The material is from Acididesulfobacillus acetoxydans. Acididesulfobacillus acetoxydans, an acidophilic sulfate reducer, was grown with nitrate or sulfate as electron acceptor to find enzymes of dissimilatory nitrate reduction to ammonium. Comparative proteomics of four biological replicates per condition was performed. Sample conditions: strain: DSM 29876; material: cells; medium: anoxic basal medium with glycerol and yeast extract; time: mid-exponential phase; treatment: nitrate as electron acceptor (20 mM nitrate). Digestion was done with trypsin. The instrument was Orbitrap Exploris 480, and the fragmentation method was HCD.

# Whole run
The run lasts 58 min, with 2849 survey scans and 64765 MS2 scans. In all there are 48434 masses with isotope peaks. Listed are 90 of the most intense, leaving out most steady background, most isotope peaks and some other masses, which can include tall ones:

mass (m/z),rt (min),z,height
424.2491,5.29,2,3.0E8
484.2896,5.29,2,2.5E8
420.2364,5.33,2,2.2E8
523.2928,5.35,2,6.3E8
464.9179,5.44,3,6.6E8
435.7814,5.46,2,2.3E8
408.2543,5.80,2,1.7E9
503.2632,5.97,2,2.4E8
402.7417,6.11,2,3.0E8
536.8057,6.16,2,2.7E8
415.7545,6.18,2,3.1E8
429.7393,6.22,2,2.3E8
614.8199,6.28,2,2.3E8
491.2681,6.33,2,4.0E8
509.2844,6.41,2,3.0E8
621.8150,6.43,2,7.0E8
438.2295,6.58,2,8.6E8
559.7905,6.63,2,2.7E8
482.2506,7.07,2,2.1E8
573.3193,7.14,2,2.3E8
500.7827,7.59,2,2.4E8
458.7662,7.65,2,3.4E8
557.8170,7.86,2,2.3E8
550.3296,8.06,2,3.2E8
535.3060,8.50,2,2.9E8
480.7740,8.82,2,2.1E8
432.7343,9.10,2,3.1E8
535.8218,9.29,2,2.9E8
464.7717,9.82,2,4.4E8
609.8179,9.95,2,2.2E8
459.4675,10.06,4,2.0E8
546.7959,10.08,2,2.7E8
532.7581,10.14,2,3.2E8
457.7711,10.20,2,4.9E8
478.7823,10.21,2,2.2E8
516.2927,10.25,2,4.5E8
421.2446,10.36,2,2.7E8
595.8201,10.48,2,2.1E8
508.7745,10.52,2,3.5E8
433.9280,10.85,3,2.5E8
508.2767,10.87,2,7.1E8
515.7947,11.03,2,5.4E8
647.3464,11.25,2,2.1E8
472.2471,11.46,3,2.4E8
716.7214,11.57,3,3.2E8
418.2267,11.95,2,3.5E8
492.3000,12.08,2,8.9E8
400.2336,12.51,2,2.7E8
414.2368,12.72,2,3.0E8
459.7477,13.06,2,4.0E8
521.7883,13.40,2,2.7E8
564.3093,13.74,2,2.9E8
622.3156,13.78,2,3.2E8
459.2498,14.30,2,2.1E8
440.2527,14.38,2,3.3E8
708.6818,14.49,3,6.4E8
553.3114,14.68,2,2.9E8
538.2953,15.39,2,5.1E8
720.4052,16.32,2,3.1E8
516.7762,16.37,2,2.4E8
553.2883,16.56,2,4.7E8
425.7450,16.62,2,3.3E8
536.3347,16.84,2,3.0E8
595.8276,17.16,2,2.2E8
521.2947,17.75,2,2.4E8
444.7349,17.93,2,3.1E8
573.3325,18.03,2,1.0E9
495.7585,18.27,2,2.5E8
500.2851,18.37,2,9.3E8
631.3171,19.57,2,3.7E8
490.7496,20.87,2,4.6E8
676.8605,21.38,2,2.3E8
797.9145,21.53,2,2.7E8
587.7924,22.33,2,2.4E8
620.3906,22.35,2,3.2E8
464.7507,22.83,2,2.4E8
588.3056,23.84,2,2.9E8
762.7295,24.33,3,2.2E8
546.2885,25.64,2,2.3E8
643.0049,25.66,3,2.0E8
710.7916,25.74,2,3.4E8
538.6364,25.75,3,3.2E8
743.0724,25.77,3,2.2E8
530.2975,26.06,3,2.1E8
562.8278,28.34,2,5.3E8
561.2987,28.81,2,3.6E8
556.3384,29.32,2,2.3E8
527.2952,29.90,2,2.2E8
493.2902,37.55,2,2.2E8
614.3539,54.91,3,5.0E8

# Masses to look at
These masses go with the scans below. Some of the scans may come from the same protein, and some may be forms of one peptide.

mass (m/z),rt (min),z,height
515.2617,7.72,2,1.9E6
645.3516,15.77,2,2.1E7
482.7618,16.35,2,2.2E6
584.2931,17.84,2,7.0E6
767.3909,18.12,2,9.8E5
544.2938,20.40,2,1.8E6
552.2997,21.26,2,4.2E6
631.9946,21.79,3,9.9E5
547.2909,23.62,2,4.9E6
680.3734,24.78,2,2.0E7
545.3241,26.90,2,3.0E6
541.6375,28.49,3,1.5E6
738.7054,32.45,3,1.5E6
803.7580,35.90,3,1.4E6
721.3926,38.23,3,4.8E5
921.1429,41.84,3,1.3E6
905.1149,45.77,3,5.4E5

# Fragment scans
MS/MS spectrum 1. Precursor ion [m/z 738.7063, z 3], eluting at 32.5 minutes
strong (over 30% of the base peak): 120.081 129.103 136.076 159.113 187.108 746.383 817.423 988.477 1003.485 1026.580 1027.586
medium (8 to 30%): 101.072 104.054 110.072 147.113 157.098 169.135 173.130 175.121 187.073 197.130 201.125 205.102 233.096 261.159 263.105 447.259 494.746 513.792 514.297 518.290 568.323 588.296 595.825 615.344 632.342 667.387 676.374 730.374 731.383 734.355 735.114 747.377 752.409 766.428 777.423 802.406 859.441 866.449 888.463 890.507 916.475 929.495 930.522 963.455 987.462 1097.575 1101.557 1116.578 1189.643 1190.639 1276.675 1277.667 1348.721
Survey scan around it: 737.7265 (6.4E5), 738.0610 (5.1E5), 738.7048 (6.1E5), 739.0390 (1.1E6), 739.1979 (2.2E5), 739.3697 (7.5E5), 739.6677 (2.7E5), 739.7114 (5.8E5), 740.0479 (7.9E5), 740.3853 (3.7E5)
Top hit: SVFDMSTVASYPYVVHAVNK [90%]
Identified fragments:
imm M	104.054
imm H	110.072
imm F	120.081
y1-H2O	129.103
imm Y	136.076
y1	147.113
a2	159.113
b2	187.108
y2	261.159
y9^2	513.792
y5	568.323
y6	667.387
y9	1026.580
y10	1189.643
y11	1276.675

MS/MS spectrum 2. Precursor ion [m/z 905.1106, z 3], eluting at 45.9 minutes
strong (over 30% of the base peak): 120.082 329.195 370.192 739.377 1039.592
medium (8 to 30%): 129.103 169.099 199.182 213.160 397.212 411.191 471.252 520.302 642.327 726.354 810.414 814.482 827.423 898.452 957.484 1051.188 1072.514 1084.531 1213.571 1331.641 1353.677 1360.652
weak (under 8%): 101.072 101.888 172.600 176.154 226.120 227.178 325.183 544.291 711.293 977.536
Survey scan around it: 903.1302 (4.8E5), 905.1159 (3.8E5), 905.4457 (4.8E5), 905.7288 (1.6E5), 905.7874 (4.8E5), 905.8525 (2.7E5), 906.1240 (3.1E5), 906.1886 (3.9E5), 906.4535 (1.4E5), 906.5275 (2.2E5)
Top hit: VIEELGGEAWEFPAIDFAPPTDPGR [99%]
Identified fragments:
imm F	120.082
internal PA	169.099
b2	213.160
y3	329.195
y7^2	370.192
internal PAID	397.212
internal PPTD	411.191
b4	471.252
y6	642.327
y7	739.377
y8	810.414
b8	827.423
b9	898.452
y9	957.484
y10	1072.514
b10	1084.531
b11	1213.571
y13	1353.677
b12	1360.652

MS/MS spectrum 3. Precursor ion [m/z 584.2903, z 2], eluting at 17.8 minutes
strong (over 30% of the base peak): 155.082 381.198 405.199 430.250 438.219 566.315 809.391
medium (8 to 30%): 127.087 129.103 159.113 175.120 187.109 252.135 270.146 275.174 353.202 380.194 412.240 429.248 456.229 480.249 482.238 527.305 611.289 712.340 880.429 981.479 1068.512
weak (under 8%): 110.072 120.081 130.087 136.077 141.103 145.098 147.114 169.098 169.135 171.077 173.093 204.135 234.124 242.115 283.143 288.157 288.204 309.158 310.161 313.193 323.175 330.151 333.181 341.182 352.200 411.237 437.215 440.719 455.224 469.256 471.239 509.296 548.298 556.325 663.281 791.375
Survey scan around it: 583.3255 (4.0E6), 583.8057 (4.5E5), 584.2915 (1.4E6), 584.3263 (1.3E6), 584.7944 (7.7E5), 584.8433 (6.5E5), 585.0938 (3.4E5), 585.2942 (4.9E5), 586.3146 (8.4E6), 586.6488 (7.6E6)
Top hit: VSTAPTMFGEK [99%]
Identified fragments:
imm F	120.081
y1-H2O	129.103
y1-NH3	130.087
y1	147.114
a2	159.113
b2-H2O	169.098
b2	187.109
b3-H2O	270.146
b3	288.157
internal PTM	330.151
y3	333.181
b4-H2O	341.182
y7^2	405.199
y8^2	440.719
y4	480.249
y9-H2O^2	482.238
y5	611.289
internal PTMFGE	663.281
y6	712.340
y7-H2O	791.375
y7	809.391
y8	880.429
y9	981.479
y10	1068.512

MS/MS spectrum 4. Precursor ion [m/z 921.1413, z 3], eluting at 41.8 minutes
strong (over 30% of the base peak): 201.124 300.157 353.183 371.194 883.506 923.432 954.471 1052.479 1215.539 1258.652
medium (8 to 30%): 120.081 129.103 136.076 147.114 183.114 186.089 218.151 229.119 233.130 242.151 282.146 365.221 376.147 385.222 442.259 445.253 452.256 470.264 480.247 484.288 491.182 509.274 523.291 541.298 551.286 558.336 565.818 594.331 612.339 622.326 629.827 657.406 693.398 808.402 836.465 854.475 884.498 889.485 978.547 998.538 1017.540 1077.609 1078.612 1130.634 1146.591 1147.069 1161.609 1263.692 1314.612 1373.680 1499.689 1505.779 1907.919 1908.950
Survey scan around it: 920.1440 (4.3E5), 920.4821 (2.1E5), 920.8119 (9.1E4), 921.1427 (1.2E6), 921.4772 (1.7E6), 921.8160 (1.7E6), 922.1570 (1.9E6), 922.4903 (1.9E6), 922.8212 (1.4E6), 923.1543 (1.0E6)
Top hit: EVAAVAAKNPPTIGQVYEDWAADFAK [99%]
Identified fragments:
imm F	120.081
y1-H2O	129.103
imm Y	136.076
y1	147.114
y3^2	183.114
internal GQ	186.089
a2	201.124
y2	218.151
b2	229.119
internal VAA	242.151
b3-H2O	282.146
b3	300.157
b4-H2O	353.183
y3	365.221
b4	371.194
internal AAKN	385.222
b5-H2O	452.256
b5	470.264
y4	480.247
b6-H2O	523.291
b6	541.298
y5	551.286
b7-H2O	594.331
b7	612.339
y6	622.326
y7	808.402
b9-H2O	836.465
b9	854.475
y8	923.432
y17^2	954.471
y9	1052.479
y21^2	1146.591
y10	1215.539
y11	1314.612
y13	1499.689
y17	1907.919
Looks chimeric with: ELYKNQLQLFLDPYDPEVLAQAR (3+), giving y4 445.253, y5 558.336, y6 657.406, y8 883.506, b7 889.485, y9 998.538, b8 1017.540, b9 1130.634, y11 1258.652, y12 1373.680

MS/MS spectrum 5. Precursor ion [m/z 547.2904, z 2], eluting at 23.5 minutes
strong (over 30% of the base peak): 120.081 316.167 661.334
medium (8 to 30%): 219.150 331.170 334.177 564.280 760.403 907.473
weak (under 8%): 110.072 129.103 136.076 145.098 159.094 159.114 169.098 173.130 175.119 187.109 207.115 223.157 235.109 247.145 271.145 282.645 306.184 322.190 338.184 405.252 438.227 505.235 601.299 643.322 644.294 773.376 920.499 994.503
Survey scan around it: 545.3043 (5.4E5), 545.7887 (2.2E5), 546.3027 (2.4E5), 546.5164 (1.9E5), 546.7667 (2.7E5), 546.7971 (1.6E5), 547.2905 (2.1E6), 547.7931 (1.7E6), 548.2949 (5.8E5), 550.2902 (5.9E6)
Top hit: VSFVPPEYR [99%]
Identified fragments:
imm F	120.081
imm Y	136.076
a2	159.114
b2-H2O	169.098
y1	175.119
b2	187.109
internal SF-CO	207.115
internal FV-CO	219.150
internal SF	235.109
internal FV	247.145
y4^2	282.645
a3	306.184
b3-H2O	316.167
y5^2	331.170
b3	334.177
y2	338.184
y4	564.280
y5-H2O	643.322
y5	661.334
y6	760.403
y7	907.473
y8	994.503

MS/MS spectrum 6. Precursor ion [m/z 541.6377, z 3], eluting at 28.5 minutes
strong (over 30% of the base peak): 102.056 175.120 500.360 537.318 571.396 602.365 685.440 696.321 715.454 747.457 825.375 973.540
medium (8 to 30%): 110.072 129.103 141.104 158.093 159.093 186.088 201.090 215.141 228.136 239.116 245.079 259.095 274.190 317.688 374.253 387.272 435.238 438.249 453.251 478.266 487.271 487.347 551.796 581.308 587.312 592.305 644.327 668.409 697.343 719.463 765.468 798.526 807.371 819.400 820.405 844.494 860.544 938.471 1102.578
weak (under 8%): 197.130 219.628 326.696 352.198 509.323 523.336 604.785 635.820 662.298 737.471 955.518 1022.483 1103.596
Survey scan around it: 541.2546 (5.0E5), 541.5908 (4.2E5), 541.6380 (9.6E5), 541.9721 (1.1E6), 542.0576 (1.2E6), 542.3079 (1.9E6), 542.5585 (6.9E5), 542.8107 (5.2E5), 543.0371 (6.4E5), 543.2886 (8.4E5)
Top hit: HTLTQDEINALLVR [99%]
Identified fragments:
imm E	102.056
imm H	110.072
y1-NH3	158.093
y1	175.120
b2	239.116
y2	274.190
b3	352.198
y3	387.272
b4-H2O	435.238
b4	453.251
y4	500.360
y5	571.396
b5	581.308
y6-NH3	668.409
y6	685.440
y7	798.526
b7-H2O	807.371
b7	825.375
b8	938.471
Looks chimeric with: EIGRVPLLNAEEEIDLAKR (4+), giving y3 374.253, y5 602.365, y6 715.454, b7 765.468, y7 844.494, y8 973.540, y9 1102.578

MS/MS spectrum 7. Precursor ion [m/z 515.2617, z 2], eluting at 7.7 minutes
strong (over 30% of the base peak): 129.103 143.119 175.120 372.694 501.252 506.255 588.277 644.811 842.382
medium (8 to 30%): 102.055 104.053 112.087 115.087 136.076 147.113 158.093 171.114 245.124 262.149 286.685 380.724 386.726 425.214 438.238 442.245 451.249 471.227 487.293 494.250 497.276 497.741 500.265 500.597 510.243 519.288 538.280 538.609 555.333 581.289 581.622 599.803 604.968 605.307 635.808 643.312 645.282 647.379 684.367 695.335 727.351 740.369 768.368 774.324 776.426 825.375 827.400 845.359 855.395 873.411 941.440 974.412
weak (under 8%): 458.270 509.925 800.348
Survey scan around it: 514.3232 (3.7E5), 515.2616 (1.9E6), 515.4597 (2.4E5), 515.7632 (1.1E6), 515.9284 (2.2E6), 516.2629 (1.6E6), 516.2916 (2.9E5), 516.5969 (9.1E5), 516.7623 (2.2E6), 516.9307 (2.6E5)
Top hit: AVDRYYSR [99%]
Identified fragments:
imm R-NH3	112.087
imm Y	136.076
a2	143.119
y1-NH3	158.093
b2	171.114
y1	175.120
y2-NH3	245.124
y2	262.149
y5^2	372.694
y3	425.214
b4	442.245
y7-NH3^2	471.227
parent-H2O^2	506.255
y4	588.277
b5	605.307
y5-NH3	727.351
a6	740.369
b6	768.368
y6-NH3	842.382
b7	855.395
y7-NH3	941.440
Looks chimeric with: TREEEEAELQRR (3+), giving b5 645.282, b6 774.324, b7 845.359, b8 974.412

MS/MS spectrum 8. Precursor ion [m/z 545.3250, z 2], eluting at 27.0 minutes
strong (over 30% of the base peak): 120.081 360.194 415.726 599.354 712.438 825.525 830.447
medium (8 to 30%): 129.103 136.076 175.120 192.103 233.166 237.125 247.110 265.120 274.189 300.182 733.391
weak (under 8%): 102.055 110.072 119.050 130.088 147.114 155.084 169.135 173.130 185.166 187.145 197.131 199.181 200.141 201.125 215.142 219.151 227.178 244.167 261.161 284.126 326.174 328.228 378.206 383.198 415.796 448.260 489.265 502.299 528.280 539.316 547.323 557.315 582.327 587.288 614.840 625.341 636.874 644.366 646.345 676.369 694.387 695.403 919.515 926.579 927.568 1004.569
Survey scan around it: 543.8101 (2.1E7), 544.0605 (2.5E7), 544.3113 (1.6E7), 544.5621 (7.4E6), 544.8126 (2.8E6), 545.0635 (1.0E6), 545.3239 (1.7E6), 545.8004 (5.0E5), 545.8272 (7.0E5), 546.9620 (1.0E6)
Top hit: YTILPVEVR [99%]
Identified fragments:
imm E	102.055
imm Y	136.076
internal PV-CO	169.135
y1	175.120
internal TI-CO	187.145
internal PV	197.131
internal IL-CO	199.181
internal TI	215.142
internal IL	227.178
a2	237.125
b2-H2O	247.110
b2	265.120
y2	274.189
y5^2	300.182
internal PVE	326.174
b3-H2O	360.194
b3	378.206
y4	502.299
y5-NH3	582.327
y5	599.354
y6	712.438
y7	825.525
y8	926.579

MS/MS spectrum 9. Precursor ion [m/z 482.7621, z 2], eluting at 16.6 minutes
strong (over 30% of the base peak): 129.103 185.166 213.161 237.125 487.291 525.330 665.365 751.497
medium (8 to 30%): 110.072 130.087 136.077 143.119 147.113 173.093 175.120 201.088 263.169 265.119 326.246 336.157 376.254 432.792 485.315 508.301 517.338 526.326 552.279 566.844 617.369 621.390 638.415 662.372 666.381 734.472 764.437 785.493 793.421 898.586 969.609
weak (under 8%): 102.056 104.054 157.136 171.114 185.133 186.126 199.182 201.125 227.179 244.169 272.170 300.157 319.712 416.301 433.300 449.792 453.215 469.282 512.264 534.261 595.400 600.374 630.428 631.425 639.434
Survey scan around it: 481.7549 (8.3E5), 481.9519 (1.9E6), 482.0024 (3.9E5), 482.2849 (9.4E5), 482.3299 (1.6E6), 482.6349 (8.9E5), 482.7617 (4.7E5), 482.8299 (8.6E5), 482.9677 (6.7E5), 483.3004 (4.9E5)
Top hit: AEVLVYDR [99%]
Identified fragments:
imm E	102.056
imm Y	136.077
a2	173.093
y1	175.120
b2	201.088
b3	300.157
y3	453.215
y4	552.279
y5	665.365
y6	764.437
Looks chimeric with: VILLPRPR (2+), giving b2 213.161, b3 326.246, y4 525.330, y5 638.415, y6 751.497

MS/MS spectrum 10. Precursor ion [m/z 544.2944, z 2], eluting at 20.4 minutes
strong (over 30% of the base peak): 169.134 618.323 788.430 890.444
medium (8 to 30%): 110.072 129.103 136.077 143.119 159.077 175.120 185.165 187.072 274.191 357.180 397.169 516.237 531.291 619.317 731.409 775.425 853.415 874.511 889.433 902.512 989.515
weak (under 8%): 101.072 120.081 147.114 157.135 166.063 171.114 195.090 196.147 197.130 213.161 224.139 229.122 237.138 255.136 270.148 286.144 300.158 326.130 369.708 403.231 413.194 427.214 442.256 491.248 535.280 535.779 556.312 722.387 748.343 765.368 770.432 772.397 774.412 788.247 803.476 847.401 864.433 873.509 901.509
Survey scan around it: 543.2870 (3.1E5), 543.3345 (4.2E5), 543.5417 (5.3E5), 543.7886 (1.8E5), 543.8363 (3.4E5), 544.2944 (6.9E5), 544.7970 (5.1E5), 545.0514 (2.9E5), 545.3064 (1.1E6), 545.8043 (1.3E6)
Top hit: DALGLSGAEVR [99%]
Identified fragments:
internal LG-CO	143.119
a2	159.077
internal LG	171.114
y1	175.120
b2	187.072
internal EV	229.122
y2	274.191
b3	300.158
b4	357.180
y3	403.231
y9-H2O^2	442.256
y5	531.291
parent-NH3^2	535.779
y6	618.323
y7	731.409
y8	788.430
y9	901.509

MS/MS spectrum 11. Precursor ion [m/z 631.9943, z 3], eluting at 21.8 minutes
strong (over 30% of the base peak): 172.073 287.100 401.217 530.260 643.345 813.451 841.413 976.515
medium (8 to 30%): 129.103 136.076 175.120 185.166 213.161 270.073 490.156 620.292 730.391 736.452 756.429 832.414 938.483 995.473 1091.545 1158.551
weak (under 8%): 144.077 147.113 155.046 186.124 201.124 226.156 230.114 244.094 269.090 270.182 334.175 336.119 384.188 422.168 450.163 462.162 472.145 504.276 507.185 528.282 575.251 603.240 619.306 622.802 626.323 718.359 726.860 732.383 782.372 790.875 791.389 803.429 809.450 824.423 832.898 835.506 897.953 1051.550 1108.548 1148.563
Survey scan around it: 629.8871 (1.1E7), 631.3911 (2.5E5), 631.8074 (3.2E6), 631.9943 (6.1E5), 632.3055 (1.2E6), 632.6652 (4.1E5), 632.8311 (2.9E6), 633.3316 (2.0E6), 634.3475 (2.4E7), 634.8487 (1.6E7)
Top hit: no peptide assigned

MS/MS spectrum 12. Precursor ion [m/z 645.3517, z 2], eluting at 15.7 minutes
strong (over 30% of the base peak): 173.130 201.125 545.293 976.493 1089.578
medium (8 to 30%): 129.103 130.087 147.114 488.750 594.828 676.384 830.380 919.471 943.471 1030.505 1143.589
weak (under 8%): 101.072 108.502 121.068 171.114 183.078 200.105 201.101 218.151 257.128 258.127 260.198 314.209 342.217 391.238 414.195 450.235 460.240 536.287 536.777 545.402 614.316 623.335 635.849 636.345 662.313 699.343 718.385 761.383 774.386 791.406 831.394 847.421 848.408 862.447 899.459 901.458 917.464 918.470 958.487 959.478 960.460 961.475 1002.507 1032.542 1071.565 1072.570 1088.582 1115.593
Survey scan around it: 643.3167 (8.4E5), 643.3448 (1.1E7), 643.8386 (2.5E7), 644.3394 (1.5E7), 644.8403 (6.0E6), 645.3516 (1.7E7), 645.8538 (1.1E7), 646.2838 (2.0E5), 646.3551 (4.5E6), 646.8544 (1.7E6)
Top hit: TVLGGADREMLK [99%]
Identified fragments:
y1-H2O	129.103
y1-NH3	130.087
y1	147.114
internal LG	171.114
a2	173.130
b2	201.125
y2	260.198
b3	314.209
y3	391.238
b9^2	450.235
y8^2	460.240
y9^2	488.750
y10-H2O^2	536.287
y10-NH3^2	536.777
y10^2	545.293
y11^2	594.828
b7	614.316
parent-H2O^2	636.345
y5	676.384
y6-NH3	774.386
y6	791.406
y7	862.447
b9	899.459
y8-H2O	901.458
y8	919.471
y9-H2O	958.487
y9	976.493
a10	1002.507
b10	1030.505
y10-H2O	1071.565
y10-H2O 13C	1072.570
y10	1089.578
a11	1115.593
b11	1143.589

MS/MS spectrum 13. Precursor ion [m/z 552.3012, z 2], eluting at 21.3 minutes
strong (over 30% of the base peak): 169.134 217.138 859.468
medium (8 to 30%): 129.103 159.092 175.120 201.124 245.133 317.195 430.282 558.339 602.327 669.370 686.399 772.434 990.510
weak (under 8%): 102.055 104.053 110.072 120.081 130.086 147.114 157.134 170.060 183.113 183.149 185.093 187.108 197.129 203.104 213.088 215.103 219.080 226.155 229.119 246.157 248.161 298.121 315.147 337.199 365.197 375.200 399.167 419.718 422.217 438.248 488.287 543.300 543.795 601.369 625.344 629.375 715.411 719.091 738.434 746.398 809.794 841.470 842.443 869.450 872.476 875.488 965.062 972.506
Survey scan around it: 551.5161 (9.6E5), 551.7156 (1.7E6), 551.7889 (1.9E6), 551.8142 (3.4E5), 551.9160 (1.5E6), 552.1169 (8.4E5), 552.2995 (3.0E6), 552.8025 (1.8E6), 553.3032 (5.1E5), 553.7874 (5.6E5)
Top hit: IMSGLNIAER [99%]
Identified fragments:
imm E	102.055
imm M	104.053
y1	175.120
a2	217.138
internal MS	219.080
b2	245.133
y3	375.200
y4	488.287
parent-H2O^2	543.300
y5	602.327
y6	715.411
y7	772.434
y8-NH3	842.443
y8	859.468
y9-H2O	972.506
y9	990.510
Looks chimeric with: ETWQQIAAR (2+), giving y2 246.157, y3 317.195, y4 430.282, y5 558.339, y6 686.399, y7 872.476

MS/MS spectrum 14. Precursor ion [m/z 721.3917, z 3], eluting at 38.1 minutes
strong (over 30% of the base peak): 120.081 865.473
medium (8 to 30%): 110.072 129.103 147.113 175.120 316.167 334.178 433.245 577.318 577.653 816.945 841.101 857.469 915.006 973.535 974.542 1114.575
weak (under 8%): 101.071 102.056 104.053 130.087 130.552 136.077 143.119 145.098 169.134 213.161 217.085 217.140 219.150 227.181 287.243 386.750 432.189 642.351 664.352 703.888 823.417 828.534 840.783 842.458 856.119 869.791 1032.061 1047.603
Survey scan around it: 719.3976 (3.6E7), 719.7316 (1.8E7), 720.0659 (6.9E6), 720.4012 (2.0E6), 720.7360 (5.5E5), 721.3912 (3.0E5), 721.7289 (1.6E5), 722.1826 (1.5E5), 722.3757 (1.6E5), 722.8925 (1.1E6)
Against scan 5, the neutral mass is about 1068.59 Da heavier. The peaks in common include that scan's b3 and y1. Shifted by that mass, divided by the ion's charge: scan 5's y4^2 to 816.945 (y15^2 here), y5^2 to 865.473 (y16^2 here).
Top hit: VSFVPPEYRAEAIISGLASR [90%]
Identified fragments:
imm E	102.056
imm F	120.081
imm Y	136.077
y1	175.120
b3-H2O	316.167
b3	334.178
b4	433.245
y15^2	816.945
y16^2	865.473
y17^2	915.006
y19^2	1032.061

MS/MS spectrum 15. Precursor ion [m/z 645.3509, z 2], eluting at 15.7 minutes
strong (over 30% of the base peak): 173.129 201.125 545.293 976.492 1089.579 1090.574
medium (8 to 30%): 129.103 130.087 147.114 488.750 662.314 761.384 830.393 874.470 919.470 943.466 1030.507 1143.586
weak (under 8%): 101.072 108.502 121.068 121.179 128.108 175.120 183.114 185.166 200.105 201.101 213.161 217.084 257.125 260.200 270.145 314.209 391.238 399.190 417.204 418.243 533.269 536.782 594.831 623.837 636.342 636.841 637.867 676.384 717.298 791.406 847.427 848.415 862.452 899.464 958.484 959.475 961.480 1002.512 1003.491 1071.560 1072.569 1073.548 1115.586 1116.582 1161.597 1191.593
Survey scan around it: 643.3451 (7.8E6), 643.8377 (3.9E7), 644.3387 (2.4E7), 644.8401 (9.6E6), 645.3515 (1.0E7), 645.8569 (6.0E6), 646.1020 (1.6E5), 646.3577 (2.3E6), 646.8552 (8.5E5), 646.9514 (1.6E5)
The same precursor as scan 12 and at about the same time. Shared peaks include scan 12's y6, y7, y8, y9, y9^2, y10, y10^2 and y11^2.
Top hit: TVLGGADREMLK [99%]
Identified fragments:
y1-H2O	129.103
y1-NH3	130.087
y1	147.114
a2	173.129
b2-H2O	183.114
internal VL-CO	185.166
b2	201.125
internal VL	213.161
y2	260.200
b3	314.209
y3	391.238
y9^2	488.750
y10-NH3^2	536.782
y10^2	545.293
y11^2	594.831
parent-H2O^2	636.342
parent-NH3^2	636.841
y5	676.384
y6	791.406
y7	862.452
b9	899.464
y8	919.470
y9-H2O	958.484
y9-NH3	959.475
y9	976.492
a10	1002.512
b10	1030.507
y10-H2O	1071.560
y10	1089.579
y10 13C	1090.574
b11	1143.586
Looks chimeric with: VTSELVEDGVSR (2+), giving y1 175.120, y4 418.243, y5 533.269, y6 662.314, y7 761.384, y8 874.470, y11 1191.593

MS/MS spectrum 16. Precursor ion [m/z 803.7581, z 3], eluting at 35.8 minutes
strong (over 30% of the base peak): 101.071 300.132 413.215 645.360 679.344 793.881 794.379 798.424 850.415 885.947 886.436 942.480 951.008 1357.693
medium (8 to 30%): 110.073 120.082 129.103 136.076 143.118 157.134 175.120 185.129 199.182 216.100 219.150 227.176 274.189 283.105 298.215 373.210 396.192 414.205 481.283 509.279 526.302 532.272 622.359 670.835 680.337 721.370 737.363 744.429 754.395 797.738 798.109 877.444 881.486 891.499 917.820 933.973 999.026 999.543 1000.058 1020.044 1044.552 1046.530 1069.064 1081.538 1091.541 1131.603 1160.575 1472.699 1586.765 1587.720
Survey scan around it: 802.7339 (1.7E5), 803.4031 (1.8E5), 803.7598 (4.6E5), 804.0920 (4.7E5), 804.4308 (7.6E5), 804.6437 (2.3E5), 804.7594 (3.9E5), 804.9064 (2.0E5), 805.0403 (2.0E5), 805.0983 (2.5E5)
Top hit: NGQLLLALNDPTDYHVLEEVR [99%]
Identified fragments:
imm Q	101.071
imm H	110.073
imm Y	136.076
internal LA-CO	157.134
y1	175.120
internal LA	185.129
internal LL-CO	199.182
internal LL	227.176
y2	274.189
b3-NH3	283.105
internal LLA	298.215
b3	300.132
b4-NH3	396.192
b4	413.215
b5-NH3	509.279
b5	526.302
y4	532.272
b6-NH3	622.359
y5	645.360
y11-NH3^2	670.835
y11^2	679.344
y6	744.429
y13^2	793.881
y13^2 13C	794.379
y14^2	850.415
y7	881.486
y15^2	885.947
y16-NH3^2	933.973
y16^2	942.480
y17^2	999.026
y8	1044.552
b11-H2O	1131.603
y11	1357.693
y12	1472.699
y13	1586.765

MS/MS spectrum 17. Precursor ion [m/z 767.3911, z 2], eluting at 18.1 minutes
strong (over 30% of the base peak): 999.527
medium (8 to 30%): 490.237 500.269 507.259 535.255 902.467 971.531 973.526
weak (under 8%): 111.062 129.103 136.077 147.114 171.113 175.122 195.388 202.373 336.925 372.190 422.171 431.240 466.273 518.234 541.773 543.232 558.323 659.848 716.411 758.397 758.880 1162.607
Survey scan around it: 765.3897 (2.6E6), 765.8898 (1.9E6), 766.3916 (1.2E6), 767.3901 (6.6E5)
Top hit: LGSNYPGETALGAQR [99%]
Identified fragments:
imm Y	136.077
b2	171.113
y1	175.122
b4	372.190
internal GSNY	422.171
y4	431.240
y10^2	500.269
a5	507.259
b5-NH3	518.234
b5	535.255
y7	716.411
parent-H2O^2	758.397
parent-NH3^2	758.880
y9	902.467
y10	999.527
y11	1162.607

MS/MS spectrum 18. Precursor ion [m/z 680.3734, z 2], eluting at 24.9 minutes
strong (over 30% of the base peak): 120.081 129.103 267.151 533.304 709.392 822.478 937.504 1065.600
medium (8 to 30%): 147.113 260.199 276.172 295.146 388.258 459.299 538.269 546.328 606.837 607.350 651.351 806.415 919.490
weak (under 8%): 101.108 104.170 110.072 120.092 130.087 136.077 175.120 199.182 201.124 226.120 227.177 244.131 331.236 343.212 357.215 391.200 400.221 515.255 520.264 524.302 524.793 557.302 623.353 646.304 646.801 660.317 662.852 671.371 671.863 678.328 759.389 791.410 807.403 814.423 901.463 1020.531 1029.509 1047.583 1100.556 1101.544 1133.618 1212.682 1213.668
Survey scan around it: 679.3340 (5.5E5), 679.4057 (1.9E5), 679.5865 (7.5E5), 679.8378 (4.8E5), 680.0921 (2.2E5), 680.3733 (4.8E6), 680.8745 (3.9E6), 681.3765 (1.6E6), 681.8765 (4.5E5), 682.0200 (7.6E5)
Top hit: FFKDLYSAGALK [99%]
Identified fragments:
imm K	101.108
imm F	120.081
y1-H2O	129.103
y1-NH3	130.087
imm Y	136.077
y1	147.113
internal KD	244.131
y2	260.199
a2	267.151
internal FK	276.172
b2	295.146
y3	331.236
internal KDL	357.215
y4	388.258
internal FKD	391.200
y5	459.299
b9^2	515.255
y10-H2O^2	524.302
y10-NH3^2	524.793
y10^2	533.304
b4	538.269
y6	546.328
y11^2	606.837
b5	651.351
parent-H2O^2	671.371
parent-NH3^2	671.863
y7	709.392
b6	814.423
y8	822.478
y9-H2O	919.490
y9	937.504
b9	1029.509
y10-H2O	1047.583
y10	1065.600
b10	1100.556

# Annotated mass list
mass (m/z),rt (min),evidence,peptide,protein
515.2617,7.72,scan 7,AVDRYYSR,Type II secretion system protein E (A0A8S0VX44)
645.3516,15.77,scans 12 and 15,TVLGGADREMLK,uroporphyrinogen-III C-methyltransferase (A0A8S0X5L2)
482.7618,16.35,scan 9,AEVLVYDR,uroporphyrinogen-III C-methyltransferase (A0A8S0X5L2)
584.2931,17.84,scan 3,VSTAPTMFGEK,Type II secretion system protein E (A0A8S0VX44)
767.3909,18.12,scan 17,LGSNYPGETALGAQR,Bacterial extracellular solute-binding protein (A0A8S0W5J7)
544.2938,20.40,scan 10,DALGLSGAEVR,Type II secretion system protein E (A0A8S0VX44)
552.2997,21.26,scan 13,IMSGLNIAER,Type II secretion system protein E (A0A8S0VX44)
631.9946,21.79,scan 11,unlabelled,-
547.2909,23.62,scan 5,VSFVPPEYR,uroporphyrinogen-III C-methyltransferase (A0A8S0X5L2)
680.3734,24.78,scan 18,FFKDLYSAGALK,Bacterial extracellular solute-binding protein (A0A8S0W5J7)
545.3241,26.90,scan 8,YTILPVEVR,Type II secretion system protein E (A0A8S0VX44)
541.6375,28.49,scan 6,HTLTQDEINALLVR,uroporphyrinogen-III C-methyltransferase (A0A8S0X5L2)
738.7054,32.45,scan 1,SVFDMSTVASYPYVVHAVNK,Bacterial extracellular solute-binding protein (A0A8S0W5J7)
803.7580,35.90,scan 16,NGQLLLALNDPTDYHVLEEVR,Type II secretion system protein E (A0A8S0VX44)
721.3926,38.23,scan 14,VSFVPPEYRAEAIISGLASR,uroporphyrinogen-III C-methyltransferase (A0A8S0X5L2)
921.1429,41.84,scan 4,EVAAVAAKNPPTIGQVYEDWAADFAK,Bacterial extracellular solute-binding protein (A0A8S0W5J7)
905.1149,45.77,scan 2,VIEELGGEAWEFPAIDFAPPTDPGR,uroporphyrinogen-III C-methyltransferase (A0A8S0X5L2)

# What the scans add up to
- Scans 1, 4, 17 and 18: 4 peptides of Bacterial extracellular solute-binding protein (DEACI_4041, A0A8S0W5J7). These scans cover residues 89-114 and 251-297 of its 438 residues.
- Scans 2, 5, 6, 9, 12, 14 and 15: 6 peptides of uroporphyrinogen-III C-methyltransferase (DEACI_2418, A0A8S0X5L2). These scans cover residues 30-37, 63-76, 272-296, 358-377 and 415-426 of its 504 residues.
- Scans 3, 7, 8, 10, 13 and 16: 6 peptides of Type II secretion system protein E (DEACI_1506, A0A8S0VX44). These scans cover residues 139-146, 207-236, 366-375, 396-406 and 422-432 of its 690 residues.